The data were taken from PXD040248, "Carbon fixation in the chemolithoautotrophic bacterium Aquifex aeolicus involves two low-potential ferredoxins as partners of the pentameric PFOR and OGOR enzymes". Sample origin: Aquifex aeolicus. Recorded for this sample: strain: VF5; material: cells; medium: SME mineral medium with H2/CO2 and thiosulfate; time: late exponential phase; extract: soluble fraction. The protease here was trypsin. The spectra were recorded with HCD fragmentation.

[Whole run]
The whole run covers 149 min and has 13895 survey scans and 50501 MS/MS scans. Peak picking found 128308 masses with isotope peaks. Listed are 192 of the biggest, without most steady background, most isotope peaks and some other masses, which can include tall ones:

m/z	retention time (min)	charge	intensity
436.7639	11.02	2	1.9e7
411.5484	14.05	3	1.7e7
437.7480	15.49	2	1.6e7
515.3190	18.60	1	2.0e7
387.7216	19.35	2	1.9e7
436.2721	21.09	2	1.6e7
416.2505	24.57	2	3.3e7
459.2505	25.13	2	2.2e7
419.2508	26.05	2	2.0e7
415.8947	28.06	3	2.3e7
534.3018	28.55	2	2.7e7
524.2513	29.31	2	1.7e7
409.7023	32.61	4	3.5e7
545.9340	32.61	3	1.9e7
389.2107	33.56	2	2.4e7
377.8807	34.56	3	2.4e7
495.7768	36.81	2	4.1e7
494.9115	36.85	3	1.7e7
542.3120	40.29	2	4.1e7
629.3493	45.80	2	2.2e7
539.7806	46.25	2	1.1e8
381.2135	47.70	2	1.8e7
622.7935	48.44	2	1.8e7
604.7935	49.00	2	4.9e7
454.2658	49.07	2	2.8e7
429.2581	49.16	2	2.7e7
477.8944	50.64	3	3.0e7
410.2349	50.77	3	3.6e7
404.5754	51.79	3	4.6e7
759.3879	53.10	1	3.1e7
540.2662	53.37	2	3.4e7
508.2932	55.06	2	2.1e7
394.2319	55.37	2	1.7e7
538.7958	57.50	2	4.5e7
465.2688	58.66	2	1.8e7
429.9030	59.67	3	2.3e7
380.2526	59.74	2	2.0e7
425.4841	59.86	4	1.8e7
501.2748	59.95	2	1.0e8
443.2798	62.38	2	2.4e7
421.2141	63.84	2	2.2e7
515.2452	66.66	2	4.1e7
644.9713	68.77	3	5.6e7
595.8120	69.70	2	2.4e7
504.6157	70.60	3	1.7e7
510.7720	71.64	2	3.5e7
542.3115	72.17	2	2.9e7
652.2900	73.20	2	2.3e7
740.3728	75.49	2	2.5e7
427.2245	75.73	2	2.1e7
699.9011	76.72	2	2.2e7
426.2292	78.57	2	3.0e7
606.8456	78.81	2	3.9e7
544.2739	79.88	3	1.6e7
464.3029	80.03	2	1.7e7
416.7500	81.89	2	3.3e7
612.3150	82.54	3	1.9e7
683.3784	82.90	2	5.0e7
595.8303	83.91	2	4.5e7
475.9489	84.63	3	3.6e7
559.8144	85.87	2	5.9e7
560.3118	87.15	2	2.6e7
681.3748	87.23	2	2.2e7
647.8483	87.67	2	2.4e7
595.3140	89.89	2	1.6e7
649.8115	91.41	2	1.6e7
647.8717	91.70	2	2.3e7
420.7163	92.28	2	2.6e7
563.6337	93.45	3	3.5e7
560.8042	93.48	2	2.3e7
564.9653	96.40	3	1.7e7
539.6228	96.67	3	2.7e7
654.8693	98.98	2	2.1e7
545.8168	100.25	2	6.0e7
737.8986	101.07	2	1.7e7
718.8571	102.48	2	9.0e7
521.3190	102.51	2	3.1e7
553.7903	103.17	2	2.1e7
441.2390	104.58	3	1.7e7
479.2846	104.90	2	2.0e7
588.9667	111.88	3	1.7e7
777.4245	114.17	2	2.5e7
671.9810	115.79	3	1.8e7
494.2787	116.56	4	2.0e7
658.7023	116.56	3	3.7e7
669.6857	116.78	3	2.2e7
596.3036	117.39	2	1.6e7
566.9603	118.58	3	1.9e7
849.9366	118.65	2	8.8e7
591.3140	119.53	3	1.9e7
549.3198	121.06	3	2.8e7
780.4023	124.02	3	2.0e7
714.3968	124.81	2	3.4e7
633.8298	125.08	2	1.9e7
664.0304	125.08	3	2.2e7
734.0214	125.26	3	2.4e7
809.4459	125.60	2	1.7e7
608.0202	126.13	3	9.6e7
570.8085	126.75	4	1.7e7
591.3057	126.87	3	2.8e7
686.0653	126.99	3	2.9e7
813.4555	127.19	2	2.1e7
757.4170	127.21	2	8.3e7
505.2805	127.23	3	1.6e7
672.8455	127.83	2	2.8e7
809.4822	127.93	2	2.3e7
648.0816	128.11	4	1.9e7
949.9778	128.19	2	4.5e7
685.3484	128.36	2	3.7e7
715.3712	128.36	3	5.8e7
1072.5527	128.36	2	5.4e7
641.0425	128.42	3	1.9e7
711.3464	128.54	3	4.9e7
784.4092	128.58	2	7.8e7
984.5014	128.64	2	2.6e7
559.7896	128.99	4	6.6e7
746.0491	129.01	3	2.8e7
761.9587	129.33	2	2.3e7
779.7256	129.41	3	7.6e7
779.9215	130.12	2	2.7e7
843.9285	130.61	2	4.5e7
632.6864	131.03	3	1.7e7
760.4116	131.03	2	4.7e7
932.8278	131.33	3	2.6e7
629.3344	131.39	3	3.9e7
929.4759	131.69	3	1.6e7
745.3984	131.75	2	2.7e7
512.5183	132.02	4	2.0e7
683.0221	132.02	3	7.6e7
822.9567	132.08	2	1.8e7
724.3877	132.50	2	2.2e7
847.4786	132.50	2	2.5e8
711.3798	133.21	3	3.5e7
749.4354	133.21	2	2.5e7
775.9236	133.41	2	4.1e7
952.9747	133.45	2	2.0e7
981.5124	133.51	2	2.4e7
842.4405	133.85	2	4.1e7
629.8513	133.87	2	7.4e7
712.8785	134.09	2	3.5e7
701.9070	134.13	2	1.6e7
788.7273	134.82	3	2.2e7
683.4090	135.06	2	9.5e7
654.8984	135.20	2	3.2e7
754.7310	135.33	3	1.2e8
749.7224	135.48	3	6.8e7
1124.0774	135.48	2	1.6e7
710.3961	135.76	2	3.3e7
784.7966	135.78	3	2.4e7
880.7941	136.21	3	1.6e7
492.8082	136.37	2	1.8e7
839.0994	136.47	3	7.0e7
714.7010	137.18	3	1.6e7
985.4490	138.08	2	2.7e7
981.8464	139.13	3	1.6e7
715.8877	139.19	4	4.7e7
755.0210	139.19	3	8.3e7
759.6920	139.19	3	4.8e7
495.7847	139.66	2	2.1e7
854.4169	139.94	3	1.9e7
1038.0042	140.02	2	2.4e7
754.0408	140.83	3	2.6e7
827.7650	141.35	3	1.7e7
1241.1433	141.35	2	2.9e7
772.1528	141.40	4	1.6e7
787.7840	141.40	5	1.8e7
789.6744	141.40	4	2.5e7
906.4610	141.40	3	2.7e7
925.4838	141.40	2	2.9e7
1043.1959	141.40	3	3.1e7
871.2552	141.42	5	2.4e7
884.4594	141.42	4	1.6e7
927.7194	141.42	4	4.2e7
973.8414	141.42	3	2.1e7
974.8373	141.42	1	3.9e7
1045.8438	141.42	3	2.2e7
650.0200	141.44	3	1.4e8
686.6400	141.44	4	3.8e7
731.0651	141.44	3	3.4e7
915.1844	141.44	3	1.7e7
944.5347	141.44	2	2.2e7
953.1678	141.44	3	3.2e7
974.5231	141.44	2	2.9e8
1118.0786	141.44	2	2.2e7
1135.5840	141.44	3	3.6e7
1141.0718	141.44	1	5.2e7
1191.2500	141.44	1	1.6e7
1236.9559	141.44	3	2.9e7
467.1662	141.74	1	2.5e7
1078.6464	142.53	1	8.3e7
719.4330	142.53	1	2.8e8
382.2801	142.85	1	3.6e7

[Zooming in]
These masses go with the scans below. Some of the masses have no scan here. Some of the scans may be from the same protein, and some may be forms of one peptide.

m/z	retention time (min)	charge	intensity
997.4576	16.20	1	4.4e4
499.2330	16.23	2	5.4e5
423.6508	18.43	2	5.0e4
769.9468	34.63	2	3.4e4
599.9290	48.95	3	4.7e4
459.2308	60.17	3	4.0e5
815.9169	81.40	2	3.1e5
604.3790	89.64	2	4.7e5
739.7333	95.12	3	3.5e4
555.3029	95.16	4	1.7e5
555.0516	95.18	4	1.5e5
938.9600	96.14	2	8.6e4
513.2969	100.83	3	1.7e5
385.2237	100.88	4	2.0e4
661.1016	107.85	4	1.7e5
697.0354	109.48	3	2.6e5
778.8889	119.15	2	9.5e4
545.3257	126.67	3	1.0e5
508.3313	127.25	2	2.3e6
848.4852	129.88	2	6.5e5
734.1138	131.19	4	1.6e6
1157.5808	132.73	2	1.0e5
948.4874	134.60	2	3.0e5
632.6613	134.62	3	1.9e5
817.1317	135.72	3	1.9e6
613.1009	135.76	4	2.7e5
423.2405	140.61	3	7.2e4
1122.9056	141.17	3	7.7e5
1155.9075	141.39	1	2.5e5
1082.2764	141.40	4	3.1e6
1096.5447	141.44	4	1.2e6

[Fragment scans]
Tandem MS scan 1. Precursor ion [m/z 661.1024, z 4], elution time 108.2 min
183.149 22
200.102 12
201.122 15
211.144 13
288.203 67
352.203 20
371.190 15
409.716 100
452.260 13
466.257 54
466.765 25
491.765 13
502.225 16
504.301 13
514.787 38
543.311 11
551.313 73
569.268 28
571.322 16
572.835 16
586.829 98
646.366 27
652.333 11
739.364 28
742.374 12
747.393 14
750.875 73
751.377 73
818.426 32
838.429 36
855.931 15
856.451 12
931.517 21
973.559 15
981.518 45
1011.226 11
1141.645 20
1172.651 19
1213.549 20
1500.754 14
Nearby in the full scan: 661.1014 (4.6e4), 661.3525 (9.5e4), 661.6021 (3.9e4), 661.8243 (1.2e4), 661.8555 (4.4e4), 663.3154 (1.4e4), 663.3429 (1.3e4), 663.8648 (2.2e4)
Annotation: internal LP-CO (183.149) | internal AQ (200.102) | internal LP (211.144) | y2 (288.203) | b6^2 (352.203) | b7^2 (409.716) | b8^2 (466.257) | b4 (504.301) | b9^2 (514.787) | b10^2 (571.322) | y14-NH3^2 (742.374) | y7 (747.393) | y14^2 (750.875) | y14^2 iso1 (751.377) | b7 (818.426) | y16^2 (855.931) | b8 (931.517) | y9 (981.518) | b10 (1141.645) | y14 (1500.754)
Potential peptides: {"RLPHAQDLPLPSYATPHSSGLDLR": "very likely"}
From: Deoxyuridine 5'-triphosphate nucleotidohydrolase (dut, O66592)

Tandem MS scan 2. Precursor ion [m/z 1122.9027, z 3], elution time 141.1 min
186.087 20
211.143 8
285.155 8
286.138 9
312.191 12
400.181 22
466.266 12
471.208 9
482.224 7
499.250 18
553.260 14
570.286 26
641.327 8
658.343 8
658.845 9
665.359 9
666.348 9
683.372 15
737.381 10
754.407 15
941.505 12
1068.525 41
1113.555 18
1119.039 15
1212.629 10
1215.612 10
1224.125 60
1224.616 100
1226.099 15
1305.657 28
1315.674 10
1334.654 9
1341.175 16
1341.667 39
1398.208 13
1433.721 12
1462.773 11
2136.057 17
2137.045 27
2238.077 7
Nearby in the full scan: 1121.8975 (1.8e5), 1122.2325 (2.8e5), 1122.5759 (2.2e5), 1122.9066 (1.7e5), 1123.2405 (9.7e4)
Annotation: none made
Potential peptides: no peptide assigned

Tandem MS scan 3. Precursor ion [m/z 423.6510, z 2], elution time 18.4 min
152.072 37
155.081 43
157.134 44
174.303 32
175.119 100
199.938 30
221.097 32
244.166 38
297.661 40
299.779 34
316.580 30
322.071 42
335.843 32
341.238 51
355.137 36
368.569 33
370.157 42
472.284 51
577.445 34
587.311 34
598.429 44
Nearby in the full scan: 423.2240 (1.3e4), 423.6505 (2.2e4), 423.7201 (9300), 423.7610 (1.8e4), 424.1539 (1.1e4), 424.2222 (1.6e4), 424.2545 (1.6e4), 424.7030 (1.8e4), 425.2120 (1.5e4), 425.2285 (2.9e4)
Annotation: none made
Potential peptides: unknown

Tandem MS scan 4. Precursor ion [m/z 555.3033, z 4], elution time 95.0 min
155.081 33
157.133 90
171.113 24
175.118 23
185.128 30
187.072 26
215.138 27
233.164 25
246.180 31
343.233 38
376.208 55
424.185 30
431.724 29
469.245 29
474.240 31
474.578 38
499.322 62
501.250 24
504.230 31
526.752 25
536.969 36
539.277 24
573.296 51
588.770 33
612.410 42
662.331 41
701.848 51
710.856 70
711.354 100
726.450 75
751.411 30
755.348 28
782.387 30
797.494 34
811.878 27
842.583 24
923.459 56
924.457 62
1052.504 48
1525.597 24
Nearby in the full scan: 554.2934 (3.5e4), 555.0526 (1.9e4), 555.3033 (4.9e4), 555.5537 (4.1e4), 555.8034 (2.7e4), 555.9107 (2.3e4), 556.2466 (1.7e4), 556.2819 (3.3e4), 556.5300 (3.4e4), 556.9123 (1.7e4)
Annotation: y2 (246.180) | y6^2 (376.208) | y8^2 (469.245) | y13^3 (474.240) | y13^3 iso1 (474.578) | b5 (499.322) | y9^2 (526.752) | b6 (612.410) | y12^2 (662.331) | y13-H2O^2 (701.848) | y13^2 (710.856) | y13^2 iso1 (711.354) | b7 (726.450) | y6 (751.411) | b8 (797.494) | y9 (1052.504)
Potential peptides: {"KGLTVLNAPGTIDADYRGEVK isolated at M+1": "very likely"}
From: Deoxyuridine 5'-triphosphate nucleotidohydrolase (dut, O66592)

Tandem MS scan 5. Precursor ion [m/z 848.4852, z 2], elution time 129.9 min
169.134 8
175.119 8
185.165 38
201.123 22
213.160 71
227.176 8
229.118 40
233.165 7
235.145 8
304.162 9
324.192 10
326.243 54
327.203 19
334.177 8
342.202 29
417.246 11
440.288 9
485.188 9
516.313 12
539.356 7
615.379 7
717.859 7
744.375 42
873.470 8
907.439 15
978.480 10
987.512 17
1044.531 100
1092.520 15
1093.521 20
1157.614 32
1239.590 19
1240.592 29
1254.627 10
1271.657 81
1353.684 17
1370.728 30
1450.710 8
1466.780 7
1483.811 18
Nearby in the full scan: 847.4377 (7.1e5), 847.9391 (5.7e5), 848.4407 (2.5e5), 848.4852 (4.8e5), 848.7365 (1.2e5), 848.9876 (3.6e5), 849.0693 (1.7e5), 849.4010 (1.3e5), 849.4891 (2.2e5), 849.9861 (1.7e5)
Annotation: y1 (175.119) | a2 (185.165) | internal EV-CO (201.123) | b2 (213.160) | internal IL (227.176) | internal EV (229.118) | y2 (304.162) | internal VIE-H2O (324.192) | b3 (326.243) | internal LVN (327.203) | internal VIE (342.202) | y3 (417.246) | internal ILVN (440.288) | y4 (516.313) | b5 (539.356) | y5 (615.379) | y7 (873.470) | y8 (987.512) | y9 (1044.531) | y10 (1157.614) | y11-NH3 (1254.627) | y11 (1271.657) | y12 (1370.728) | y13-NH3 (1466.780) | y13 (1483.811)
Potential peptides: {"VILVNLGNEEVVIER": "near certain"}
From: Deoxyuridine 5'-triphosphate nucleotidohydrolase (dut, O66592)

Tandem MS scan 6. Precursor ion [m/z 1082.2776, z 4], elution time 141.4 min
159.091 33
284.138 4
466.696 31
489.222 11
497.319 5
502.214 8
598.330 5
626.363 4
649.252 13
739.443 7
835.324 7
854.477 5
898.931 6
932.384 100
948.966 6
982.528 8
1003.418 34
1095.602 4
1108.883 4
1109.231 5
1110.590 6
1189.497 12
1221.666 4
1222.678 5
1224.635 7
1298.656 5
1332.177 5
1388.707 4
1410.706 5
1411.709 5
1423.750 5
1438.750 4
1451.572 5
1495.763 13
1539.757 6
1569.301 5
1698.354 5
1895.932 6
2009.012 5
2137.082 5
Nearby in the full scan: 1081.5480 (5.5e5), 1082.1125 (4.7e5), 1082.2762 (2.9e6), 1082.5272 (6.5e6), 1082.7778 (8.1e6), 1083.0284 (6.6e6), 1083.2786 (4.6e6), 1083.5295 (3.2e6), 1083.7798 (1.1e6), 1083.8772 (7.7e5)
Annotation: W immonium (159.091) | internal PW (284.138) | y7^2 (466.696) | y4 (489.222) | b5 (497.319) | y8^2 (502.214) | b6 (626.363) | y5 (649.252) | b7 (739.443) | y6 (835.324) | b15^2 (898.931) | y7 (932.384) | b9 (982.528) | y8 (1003.418) | b10 (1110.590) | y9 (1189.497) | b11 (1224.635) | b23^2 (1332.177) | b24^2 (1388.707) | b12 (1410.706) | b12 iso1 (1411.709) | y11 (1451.572) | b26^2 (1495.763) | b13 (1539.757) | b27^2 (1569.301) | b16 (1895.932) | b17 (2009.012) | b18 (2137.082)
Potential peptides: {"AGRVIELNEQNWEQEVLQSDKPVLVDFWAPWC[Carbamidomethyl]GPC[Carbamidomethyl]R": "near certain"}
From: Thioredoxin (trxA1, O67747)

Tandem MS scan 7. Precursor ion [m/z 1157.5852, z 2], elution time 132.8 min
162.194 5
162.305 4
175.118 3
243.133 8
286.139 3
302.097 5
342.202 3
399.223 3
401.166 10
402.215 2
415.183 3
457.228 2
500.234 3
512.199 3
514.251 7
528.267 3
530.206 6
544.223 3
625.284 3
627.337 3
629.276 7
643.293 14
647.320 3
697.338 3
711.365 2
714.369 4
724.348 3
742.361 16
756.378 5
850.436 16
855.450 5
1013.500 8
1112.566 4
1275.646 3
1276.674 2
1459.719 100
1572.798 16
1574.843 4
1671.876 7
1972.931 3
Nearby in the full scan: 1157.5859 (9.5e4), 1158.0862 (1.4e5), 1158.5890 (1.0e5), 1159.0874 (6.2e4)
Annotation: y1 (175.118) | b2 (243.133) | internal GEV (286.139) | internal DGE (302.097) | b3 (342.202) | internal GEVI (399.223) | internal EVDG (401.166) | b4 (457.228) | b5 (514.251) | b6-H2O (625.284) | b6 (643.293) | a7 (714.369) | b7-H2O (724.348) | b7 (742.361) | y7 (850.436) | b8 (855.450) | y8 (1013.500) | y9 (1112.566) | y10 (1275.646) | y12 (1459.719) | y13 (1572.798) | y14 (1671.876) | y17 (1972.931)
Potential peptides: {"IEVDGEVIPSYVYPYSQSIR": "near certain"}
From: Epoxyqueuosine reductase QueH (queH, O66919)

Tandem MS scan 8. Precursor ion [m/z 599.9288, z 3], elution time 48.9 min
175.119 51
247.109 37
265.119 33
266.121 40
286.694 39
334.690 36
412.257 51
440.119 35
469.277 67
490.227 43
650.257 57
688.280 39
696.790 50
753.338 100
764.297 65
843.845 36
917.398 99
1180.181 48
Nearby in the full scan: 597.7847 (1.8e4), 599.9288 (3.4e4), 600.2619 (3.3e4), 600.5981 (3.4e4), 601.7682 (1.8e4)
Annotation: y1 (175.119) | a2 (265.119) | y4 (490.227) | y5 (650.257) | y11-NH3^2 (688.280) | y11^2 (696.790) | y12^2 (753.338) | y6 (764.297) | b7-H2O (917.398)
Potential peptides: {"EYIEREDVNC[Carbamidomethyl]GEER": "very likely"}
From: Glycine cleavage system H protein 2 (gcvH2, O67573)

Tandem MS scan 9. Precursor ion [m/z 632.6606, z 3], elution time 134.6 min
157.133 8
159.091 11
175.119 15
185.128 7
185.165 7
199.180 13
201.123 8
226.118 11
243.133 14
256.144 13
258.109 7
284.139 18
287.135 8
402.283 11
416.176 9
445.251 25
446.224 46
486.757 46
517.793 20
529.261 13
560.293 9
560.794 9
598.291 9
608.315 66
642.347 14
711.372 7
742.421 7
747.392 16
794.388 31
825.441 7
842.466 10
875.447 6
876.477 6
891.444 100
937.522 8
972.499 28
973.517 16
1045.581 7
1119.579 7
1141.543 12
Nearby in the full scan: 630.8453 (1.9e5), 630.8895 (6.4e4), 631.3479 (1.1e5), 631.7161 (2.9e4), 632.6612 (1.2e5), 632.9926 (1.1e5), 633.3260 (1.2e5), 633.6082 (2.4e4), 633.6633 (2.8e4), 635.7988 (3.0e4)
Annotation: W immonium (159.091) | y1 (175.119) | internal LS (201.123) | internal EL (243.133) | internal PW-CO (256.144) | internal QE (258.109) | internal PW (284.139) | b3 (287.135) | b4 (416.176) | y4 (445.251) | y7^2 (446.224) | b5 (529.261) | y5 (608.315) | b6 (642.347) | y6 (794.388) | b8-NH3 (825.441) | b8 (842.466) | y7 (891.444) | y9 (1141.543)
Potential peptides: {"SAQELLLSYPWYGNVR": "near certain"}
From: Transcriptional regulator (NtrC family) (ntrC1, O67198)

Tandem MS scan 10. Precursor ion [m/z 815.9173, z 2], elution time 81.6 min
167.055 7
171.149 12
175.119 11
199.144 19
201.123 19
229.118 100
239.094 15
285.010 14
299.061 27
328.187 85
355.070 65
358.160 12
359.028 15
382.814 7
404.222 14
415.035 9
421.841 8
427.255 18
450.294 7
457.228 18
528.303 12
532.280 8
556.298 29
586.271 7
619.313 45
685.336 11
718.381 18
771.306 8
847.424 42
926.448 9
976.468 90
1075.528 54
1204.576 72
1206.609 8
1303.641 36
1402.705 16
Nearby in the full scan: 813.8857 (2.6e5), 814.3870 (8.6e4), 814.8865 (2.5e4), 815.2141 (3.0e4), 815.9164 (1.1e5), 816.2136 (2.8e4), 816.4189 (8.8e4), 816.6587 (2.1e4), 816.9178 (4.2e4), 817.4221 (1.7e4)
Annotation: internal VV-CO (171.149) | y1 (175.119) | internal VV (199.144) | a2 (201.123) | b2 (229.118) | b3 (328.187) | internal EVE (358.160) | y3 (404.222) | b4 (427.255) | internal EVVE (457.228) | a5 (528.303) | y4 (532.280) | b5 (556.298) | y5 (619.313) | y6 (718.381) | y7 (847.424) | y8 (976.468) | y9 (1075.528) | y10 (1204.576) | y11 (1303.641) | y12 (1402.705)
Potential peptides: {"VEVVEVEEVSQTQR": "near certain"}
From: Deoxyuridine 5'-triphosphate nucleotidohydrolase (dut, O66592)

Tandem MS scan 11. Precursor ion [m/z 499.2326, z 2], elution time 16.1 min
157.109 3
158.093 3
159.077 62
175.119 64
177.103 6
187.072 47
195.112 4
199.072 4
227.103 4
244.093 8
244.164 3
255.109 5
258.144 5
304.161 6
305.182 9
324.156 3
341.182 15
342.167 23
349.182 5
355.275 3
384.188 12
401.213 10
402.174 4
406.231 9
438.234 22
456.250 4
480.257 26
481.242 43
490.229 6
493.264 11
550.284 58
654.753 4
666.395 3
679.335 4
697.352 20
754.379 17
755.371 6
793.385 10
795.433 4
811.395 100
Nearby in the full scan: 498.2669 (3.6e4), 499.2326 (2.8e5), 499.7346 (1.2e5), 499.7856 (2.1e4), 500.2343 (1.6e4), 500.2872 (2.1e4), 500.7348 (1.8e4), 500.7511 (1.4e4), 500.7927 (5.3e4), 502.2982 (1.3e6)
Annotation: a2 (159.077) | b2 (187.072) | b3 (244.093) | y3 (305.182) | y7^2 (349.182) | y4 (406.231) | precursor-H2O^2 (490.229) | y5 (493.264) | y6 (550.284) | y7-H2O (679.335) | y7 (697.352) | y8 (754.379) | y9-H2O (793.385) | y9 (811.395)
Potential peptides: {"GEGGFGSTGTK": "near certain"}
From: Deoxyuridine 5'-triphosphate nucleotidohydrolase (dut, O66592)

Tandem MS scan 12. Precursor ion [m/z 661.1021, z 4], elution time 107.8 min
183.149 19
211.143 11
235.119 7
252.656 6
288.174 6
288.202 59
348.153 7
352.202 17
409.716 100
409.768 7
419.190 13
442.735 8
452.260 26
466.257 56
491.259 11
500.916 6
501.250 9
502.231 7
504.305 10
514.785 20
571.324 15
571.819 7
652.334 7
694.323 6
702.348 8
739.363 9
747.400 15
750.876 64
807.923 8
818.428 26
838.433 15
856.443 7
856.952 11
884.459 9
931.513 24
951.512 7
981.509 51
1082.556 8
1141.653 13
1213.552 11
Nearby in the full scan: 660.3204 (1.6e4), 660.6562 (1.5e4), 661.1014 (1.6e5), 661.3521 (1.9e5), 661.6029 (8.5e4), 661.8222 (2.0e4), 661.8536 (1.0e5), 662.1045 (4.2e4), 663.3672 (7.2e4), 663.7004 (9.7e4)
Same precursor as scan 1 and at about the same time. The peaks in common include scan 1's b8^2, b9^2, b10, b10^2, y2, y7, y9 and y14^2.
Annotation: internal LP-CO (183.149) | internal LP (211.143) | internal PH (235.119) | b4^2 (252.656) | b5^2 (288.174) | y2 (288.202) | internal PSY (348.153) | b6^2 (352.202) | b7^2 (409.716) | internal PSYA (419.190) | y8^2 (442.735) | b8^2 (466.257) | y9^2 (491.259) | y14^3 (500.916) | y14^3 iso1 (501.250) | b4 (504.305) | b9^2 (514.785) | b10^2 (571.324) | y13^2 (702.348) | y7 (747.400) | y14^2 (750.876) | b7 (818.428) | y8 (884.459) | b8 (931.513) | y9 (981.509) | y10 (1082.556) | b10 (1141.653)
Potential peptides: {"RLPHAQDLPLPSYATPHSSGLDLR": "near certain"}
From: Deoxyuridine 5'-triphosphate nucleotidohydrolase (dut, O66592)

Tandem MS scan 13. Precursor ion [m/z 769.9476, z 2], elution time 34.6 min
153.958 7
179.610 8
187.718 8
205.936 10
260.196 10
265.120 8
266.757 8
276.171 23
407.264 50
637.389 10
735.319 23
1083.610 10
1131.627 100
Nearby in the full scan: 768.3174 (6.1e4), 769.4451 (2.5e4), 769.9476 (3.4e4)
Annotation: none made
Potential peptides: not identified

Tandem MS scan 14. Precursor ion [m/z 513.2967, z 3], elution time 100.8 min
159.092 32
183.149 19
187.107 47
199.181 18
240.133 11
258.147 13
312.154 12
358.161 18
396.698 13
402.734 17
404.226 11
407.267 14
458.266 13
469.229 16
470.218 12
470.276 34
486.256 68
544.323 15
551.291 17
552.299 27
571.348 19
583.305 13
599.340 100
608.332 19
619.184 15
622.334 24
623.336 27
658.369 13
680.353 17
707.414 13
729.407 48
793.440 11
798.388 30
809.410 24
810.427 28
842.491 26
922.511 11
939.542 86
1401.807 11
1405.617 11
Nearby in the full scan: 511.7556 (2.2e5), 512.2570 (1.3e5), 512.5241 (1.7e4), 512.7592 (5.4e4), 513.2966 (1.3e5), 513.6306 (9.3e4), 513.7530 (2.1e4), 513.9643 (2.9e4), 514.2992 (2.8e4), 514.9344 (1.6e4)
Annotation: b2-H2O (240.133) | b2 (258.147) | internal EDI (358.161) | y3 (407.267) | b4-NH3 (469.229) | internal ANHF (470.218) | y8^2 (470.276) | b4 (486.256) | y4 (544.323) | a5 (571.348) | b5 (599.340) | y5 (658.369) | internal PLANHF (680.353) | y6 (729.407) | y7 (842.491) | y8-NH3 (922.511) | y8 (939.542)
Potential peptides: {"KEDIIPLANHFLK": "near certain"}
From: Transcriptional regulator (NtrC family) (ntrC1, O67198)

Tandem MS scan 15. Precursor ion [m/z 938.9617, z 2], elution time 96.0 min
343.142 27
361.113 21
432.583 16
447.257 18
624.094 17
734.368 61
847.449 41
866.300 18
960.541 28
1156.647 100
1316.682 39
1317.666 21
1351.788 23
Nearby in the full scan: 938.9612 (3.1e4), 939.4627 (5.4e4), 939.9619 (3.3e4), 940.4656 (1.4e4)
Annotation: b3-H2O (343.142) | y5 (447.257) | y8 (734.368) | y9 (847.449) | y10 (960.541) | y12 (1156.647) | y13 (1316.682)
Potential peptides: {"ISC[Carbamidomethyl]AEC[Carbamidomethyl]PVLITGESGVGK": "very likely"}
From: Transcriptional regulator (NtrC family) (ntrC1, O67198)

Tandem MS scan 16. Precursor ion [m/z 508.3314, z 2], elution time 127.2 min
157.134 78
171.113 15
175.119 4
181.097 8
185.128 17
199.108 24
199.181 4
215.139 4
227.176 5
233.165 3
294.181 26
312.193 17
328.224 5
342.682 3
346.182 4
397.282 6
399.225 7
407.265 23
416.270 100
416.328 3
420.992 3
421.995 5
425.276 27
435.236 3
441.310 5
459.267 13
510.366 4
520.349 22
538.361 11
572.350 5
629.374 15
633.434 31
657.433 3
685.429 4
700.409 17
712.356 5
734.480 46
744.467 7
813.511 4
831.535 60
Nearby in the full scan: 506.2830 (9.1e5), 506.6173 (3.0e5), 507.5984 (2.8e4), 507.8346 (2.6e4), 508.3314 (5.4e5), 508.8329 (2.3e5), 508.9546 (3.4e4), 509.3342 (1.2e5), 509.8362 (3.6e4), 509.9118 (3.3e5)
Annotation: a2 (157.134) | internal PT-CO (171.113) | internal PT-H2O (181.097) | b2 (185.128) | internal PT (199.108) | internal II-CO (199.181) | internal TI (215.139) | internal II (227.176) | y2 (294.181) | internal IPT (312.193) | internal TII (328.224) | y3 (407.265) | y7^2 (416.270) | internal IPTI (425.276) | internal TIIL (441.310) | y4 (520.349) | internal PTIIL (538.361) | y5 (633.434) | internal PTIILF (685.429) | y6 (734.480) | y7 (831.535)
Potential peptides: {"AIPTIILFK": "near certain"}
From: Thioredoxin (trxA1, O67747)

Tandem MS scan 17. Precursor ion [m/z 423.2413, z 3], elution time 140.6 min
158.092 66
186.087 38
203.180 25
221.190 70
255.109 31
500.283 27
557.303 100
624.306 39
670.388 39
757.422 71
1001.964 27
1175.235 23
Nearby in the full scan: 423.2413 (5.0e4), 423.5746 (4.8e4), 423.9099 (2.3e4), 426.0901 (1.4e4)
Annotation: y1-NH3 (158.092) | y4 (500.283) | b5 (557.303) | b6 (670.388)
Potential peptides: {"NETVLLPPEVR isolated at M+1": "toss-up"}
From: NADPH-dependent glutamate synthase (gltA, A0A9D0YPV2), if the peptide is right

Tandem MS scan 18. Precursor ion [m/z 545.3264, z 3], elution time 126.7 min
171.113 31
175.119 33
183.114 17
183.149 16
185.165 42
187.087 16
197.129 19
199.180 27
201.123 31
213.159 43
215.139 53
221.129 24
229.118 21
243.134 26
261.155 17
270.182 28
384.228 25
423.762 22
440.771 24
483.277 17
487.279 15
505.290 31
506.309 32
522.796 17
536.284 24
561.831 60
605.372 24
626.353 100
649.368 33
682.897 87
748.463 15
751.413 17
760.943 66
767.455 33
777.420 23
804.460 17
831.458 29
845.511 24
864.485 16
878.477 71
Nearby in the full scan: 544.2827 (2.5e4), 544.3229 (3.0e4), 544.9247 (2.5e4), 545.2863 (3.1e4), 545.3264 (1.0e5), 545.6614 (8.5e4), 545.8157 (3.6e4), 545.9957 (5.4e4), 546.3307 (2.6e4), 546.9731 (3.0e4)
Annotation: b2 (171.113) | y1 (175.119) | internal VI-CO (185.165) | internal VI (213.159) | internal IE-CO (215.139) | internal IE (243.134) | b3 (270.182) | y6^2 (384.228) | y7^2 (440.771) | y8^2 (505.290) | y9^2 (561.831) | y10^2 (626.353) | y11^2 (682.897) | y13^2 (760.943) | y6 (767.455)
Potential peptides: {"LGVIEIEIPPLRER": "near certain"}
From: Transcriptional regulator (NtrC family) (ntrC1, O67198)

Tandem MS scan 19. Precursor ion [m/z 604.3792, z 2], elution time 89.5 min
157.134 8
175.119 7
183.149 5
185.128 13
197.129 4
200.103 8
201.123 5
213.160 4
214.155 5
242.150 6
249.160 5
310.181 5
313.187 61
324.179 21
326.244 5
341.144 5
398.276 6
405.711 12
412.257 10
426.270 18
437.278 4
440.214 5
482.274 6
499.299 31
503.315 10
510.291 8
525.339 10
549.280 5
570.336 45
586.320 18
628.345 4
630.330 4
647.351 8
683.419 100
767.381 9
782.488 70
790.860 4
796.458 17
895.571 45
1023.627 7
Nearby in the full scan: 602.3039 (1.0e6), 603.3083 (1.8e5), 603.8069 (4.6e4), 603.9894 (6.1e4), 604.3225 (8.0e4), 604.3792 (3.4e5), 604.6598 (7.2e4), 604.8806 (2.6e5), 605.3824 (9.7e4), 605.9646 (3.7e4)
Annotation: a2 (157.134) | y1 (175.119) | b2 (185.128) | internal PV (197.129) | internal AQ (200.103) | internal LV (213.160) | internal QL-CO (214.155) | internal QL (242.150) | b3 (313.187) | internal LVI (326.244) | a4 (398.276) | internal AQLV (412.257) | b4 (426.270) | y4-NH3 (482.274) | y4 (499.299) | b5 (525.339) | y5 (570.336) | y6 (683.419) | y7 (782.488) | y8 (895.571) | y9 (1023.627)
Potential peptides: {"IAQLVIAPVQR": "near certain"}
From: Deoxyuridine 5'-triphosphate nucleotidohydrolase (dut, O66592)

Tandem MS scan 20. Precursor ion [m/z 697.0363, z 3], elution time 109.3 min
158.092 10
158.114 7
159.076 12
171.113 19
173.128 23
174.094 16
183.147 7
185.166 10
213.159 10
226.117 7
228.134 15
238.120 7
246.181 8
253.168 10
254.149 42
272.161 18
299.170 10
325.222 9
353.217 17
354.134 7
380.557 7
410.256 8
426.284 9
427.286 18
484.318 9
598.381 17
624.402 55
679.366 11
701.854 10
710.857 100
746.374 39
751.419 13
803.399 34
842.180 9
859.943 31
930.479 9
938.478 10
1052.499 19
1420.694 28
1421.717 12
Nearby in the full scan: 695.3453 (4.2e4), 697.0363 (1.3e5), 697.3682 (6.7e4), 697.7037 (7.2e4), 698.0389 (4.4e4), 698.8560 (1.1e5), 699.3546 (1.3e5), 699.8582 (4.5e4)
Annotation: internal GT (159.076) | b2 (171.113) | internal VL-CO (185.166) | internal VL (213.159) | internal APG (226.117) | internal LN (228.134) | y2 (246.181) | b3-H2O (254.149) | b3 (272.161) | internal LNA (299.170) | b4-H2O (353.217) | b5 (484.318) | y13-H2O^2 (701.854) | y13^2 (710.857) | y14^2 (746.374) | y6 (751.419) | y15^2 (803.399) | y16^2 (859.943) | y9 (1052.499) | y13 (1420.694)
Potential peptides: {"GLTVLNAPGTIDADYRGEVK": "very likely"}
From: Deoxyuridine 5'-triphosphate nucleotidohydrolase (dut, O66592)

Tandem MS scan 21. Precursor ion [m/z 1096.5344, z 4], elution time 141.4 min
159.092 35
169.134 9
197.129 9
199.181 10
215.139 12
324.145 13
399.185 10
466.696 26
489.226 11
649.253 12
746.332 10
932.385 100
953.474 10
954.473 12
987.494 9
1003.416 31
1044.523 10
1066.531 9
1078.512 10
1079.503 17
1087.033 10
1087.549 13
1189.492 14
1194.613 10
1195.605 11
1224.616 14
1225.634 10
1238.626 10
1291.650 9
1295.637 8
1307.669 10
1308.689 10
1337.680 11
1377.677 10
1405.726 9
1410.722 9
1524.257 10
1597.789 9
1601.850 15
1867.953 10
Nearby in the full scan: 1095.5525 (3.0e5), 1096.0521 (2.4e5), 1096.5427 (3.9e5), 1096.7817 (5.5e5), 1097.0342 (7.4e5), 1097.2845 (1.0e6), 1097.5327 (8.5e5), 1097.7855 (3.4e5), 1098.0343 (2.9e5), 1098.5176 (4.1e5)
Annotation: W immonium (159.092) | internal PV-CO (169.134) | internal PV (197.129) | y7^2 (466.696) | y4 (489.226) | y5 (649.253) | y7 (932.385) | y8 (1003.416) | y9 (1189.492) | b11 (1224.616) | b12 (1410.722) | b26^2 (1524.257) | b27^2 (1597.789) | b31^2 (1867.953)
Potential peptides: {"AGRVIELNEQNWEQEVLQSDKPVLVD[Carbamidomethyl]FWAPWC[Carbamidomethyl]GPC[Carbamidomethyl]R": "long shot", "AGRVIELNEQNWEQEVLQSD[Carbamidomethyl]KPVLVDFWAPWC[Carbamidomethyl]GPC[Carbamidomethyl]R": "long shot", "AGRVIELNEQNWE[Carbamidomethyl]QEVLQSDKPVLVDFWAPWC[Carbamidomethyl]GPC[Carbamidomethyl]R": "long shot", "AGRVIELNEQNWEQE[Carbamidomethyl]VLQSDKPVLVDFWAPWC[Carbamidomethyl]GPC[Carbamidomethyl]R": "long shot"}
Same sequence; the site is what is uncertain.
From: Thioredoxin (trxA1, O67747), if the peptide is right

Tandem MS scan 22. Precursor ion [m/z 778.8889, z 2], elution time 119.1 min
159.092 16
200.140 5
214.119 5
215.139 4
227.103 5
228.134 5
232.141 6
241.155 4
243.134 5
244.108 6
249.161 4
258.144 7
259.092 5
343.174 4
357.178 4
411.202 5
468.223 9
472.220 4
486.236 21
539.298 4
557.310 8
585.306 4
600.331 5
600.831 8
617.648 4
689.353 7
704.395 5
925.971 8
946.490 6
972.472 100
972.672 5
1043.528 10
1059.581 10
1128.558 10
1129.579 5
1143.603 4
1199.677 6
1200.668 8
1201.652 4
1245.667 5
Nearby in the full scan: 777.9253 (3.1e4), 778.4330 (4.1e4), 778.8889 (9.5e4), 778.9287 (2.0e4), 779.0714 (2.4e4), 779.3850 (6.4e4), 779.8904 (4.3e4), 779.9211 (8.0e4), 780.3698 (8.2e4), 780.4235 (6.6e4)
Annotation: W immonium (159.092) | a2 (215.139) | y2 (232.141) | b2 (243.134) | internal WG (244.108) | internal WGV (343.174) | internal LQD (357.178) | b3-H2O (411.202) | b4-H2O (468.223) | b4 (486.236) | a5 (557.310) | b5 (585.306) | y6 (689.353) | y9 (972.472) | y11 (1128.558)
Potential peptides: {"ELWGVPADTLQDGR": "very likely"}
From: Epoxyqueuosine reductase QueH (queH, O66919)

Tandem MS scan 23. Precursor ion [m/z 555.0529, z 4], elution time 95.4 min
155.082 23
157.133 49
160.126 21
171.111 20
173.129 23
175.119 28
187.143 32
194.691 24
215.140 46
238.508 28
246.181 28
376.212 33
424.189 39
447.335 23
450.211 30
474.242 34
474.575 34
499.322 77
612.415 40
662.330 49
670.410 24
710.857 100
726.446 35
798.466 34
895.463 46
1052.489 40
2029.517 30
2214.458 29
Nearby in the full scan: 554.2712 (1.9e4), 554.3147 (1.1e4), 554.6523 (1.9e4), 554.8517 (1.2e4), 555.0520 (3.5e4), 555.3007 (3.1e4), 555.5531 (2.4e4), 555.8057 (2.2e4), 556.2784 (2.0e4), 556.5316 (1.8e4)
Compared with scan 20, this peptide measures about 128.10 Da heavier. Recurring here: scan 20's y2, y9 and y13^2. Moved by the same mass: that scan's b5 to 612.415 (b6 here).
Annotation: internal PG (155.082) | internal GL (171.111) | internal LT-CO (187.143) | internal LT (215.140) | y2 (246.181) | y6^2 (376.212) | y13^3 (474.242) | y13^3 iso1 (474.575) | b5 (499.322) | b6 (612.415) | y12^2 (662.330) | y13^2 (710.857) | b7 (726.446) | y9 (1052.489)
Potential peptides: {"KGLTVLNAPGTIDADYRGEVK": "very likely"}
From: Deoxyuridine 5'-triphosphate nucleotidohydrolase (dut, O66592)

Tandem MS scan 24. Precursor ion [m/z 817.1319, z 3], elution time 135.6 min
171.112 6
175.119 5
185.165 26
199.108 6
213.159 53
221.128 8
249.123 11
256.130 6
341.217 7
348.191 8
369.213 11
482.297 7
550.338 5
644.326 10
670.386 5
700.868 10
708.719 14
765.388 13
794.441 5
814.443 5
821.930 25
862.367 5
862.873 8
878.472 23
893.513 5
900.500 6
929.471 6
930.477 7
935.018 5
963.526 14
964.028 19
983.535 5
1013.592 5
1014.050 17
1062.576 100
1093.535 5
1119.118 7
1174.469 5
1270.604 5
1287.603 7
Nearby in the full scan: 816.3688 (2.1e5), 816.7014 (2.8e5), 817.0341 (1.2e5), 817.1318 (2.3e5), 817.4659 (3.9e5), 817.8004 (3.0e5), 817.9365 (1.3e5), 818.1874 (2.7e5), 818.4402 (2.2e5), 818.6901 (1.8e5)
Annotation: internal GL (171.112) | y1 (175.119) | a2 (185.165) | internal PT (199.108) | b2 (213.159) | internal PTG (256.130) | internal IPTG (369.213) | internal PTGLI (482.297) | y11^2 (644.326) | y12^2 (700.868) | y19^3 (708.719) | y13^2 (765.388) | y14^2 (821.930) | y15^2 (878.472) | y16^2 (935.018) | y17^2 (963.526) | y17^2 iso1 (964.028) | y18^2 (1014.050) | y19^2 (1062.576) | y20^2 (1119.118)
Potential peptides: {"VLIPTGLILEIPEGYEGQVRPR": "near certain"}
From: Deoxyuridine 5'-triphosphate nucleotidohydrolase (dut, O66592)

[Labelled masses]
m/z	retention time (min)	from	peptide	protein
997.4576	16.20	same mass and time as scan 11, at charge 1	GEGGFGSTGTK	dut
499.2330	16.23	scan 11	GEGGFGSTGTK	dut
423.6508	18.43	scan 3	unassigned	-
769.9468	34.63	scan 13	unassigned	-
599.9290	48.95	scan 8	EYIEREDVNC[Carbamidomethyl]GEER	gcvH2
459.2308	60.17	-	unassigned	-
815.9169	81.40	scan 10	VEVVEVEEVSQTQR	dut
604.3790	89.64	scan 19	IAQLVIAPVQR	dut
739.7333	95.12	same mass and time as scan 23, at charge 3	KGLTVLNAPGTIDADYRGEVK	dut
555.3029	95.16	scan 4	KGLTVLNAPGTIDADYRGEVK isolated at M+1	dut
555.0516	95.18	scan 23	KGLTVLNAPGTIDADYRGEVK	dut
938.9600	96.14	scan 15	ISC[Carbamidomethyl]AEC[Carbamidomethyl]PVLITGESGVGK	ntrC1
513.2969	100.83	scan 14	KEDIIPLANHFLK	ntrC1
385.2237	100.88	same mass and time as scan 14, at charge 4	KEDIIPLANHFLK	ntrC1
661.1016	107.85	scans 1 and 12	RLPHAQDLPLPSYATPHSSGLDLR	dut
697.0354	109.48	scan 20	GLTVLNAPGTIDADYRGEVK	dut
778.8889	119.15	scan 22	ELWGVPADTLQDGR	queH
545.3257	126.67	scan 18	LGVIEIEIPPLRER	ntrC1
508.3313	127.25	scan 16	AIPTIILFK	trxA1
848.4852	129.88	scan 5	VILVNLGNEEVVIER	dut
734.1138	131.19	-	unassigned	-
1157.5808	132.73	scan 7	IEVDGEVIPSYVYPYSQSIR	queH
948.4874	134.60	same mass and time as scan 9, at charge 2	SAQELLLSYPWYGNVR	ntrC1
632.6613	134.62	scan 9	SAQELLLSYPWYGNVR	ntrC1
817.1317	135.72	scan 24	VLIPTGLILEIPEGYEGQVRPR	dut
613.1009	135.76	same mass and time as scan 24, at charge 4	VLIPTGLILEIPEGYEGQVRPR	dut
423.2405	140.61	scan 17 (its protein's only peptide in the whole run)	NETVLLPPEVR isolated at M+1 (only a guess)	gltA, if the peptide is right (rests on one peptide)
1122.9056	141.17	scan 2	unassigned	-
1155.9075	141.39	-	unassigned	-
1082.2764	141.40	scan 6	AGRVIELNEQNWEQEVLQSDKPVLVDFWAPWC[Carbamidomethyl]GPC[Carbamidomethyl]R	trxA1
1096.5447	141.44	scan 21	AGRVIELNEQNWEQEVLQSDKPVLVD[Carbamidomethyl]FWAPWC[Carbamidomethyl]GPC[Carbamidomethyl]R (only a guess)	trxA1, if the peptide is right

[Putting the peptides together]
- Scans 1, 4, 5, 10, 11, 12, 19, 20, 23 and 24: 8 peptides of Deoxyuridine 5'-triphosphate nucleotidohydrolase (dut, O66592). These scans cover residues 10-33, 48-69, 76-111 and 115-150 of its 150 residues.
- Scans 6 and 16: 2 peptides of Thioredoxin (trxA1, O67747). These scans cover residues 2-37 and 75-83 of its 139 residues. Scan 21 may belong here too.
- Scans 7 and 22: 2 peptides of Epoxyqueuosine reductase QueH (queH, O66919). These scans cover residues 240-259 and 345-358 of its 413 residues.
- Scans 9, 14, 15 and 18: 4 peptides of Transcriptional regulator (NtrC family) (ntrC1, O67198). These scans cover residues 156-173, 300-326 and 342-357 of its 439 residues.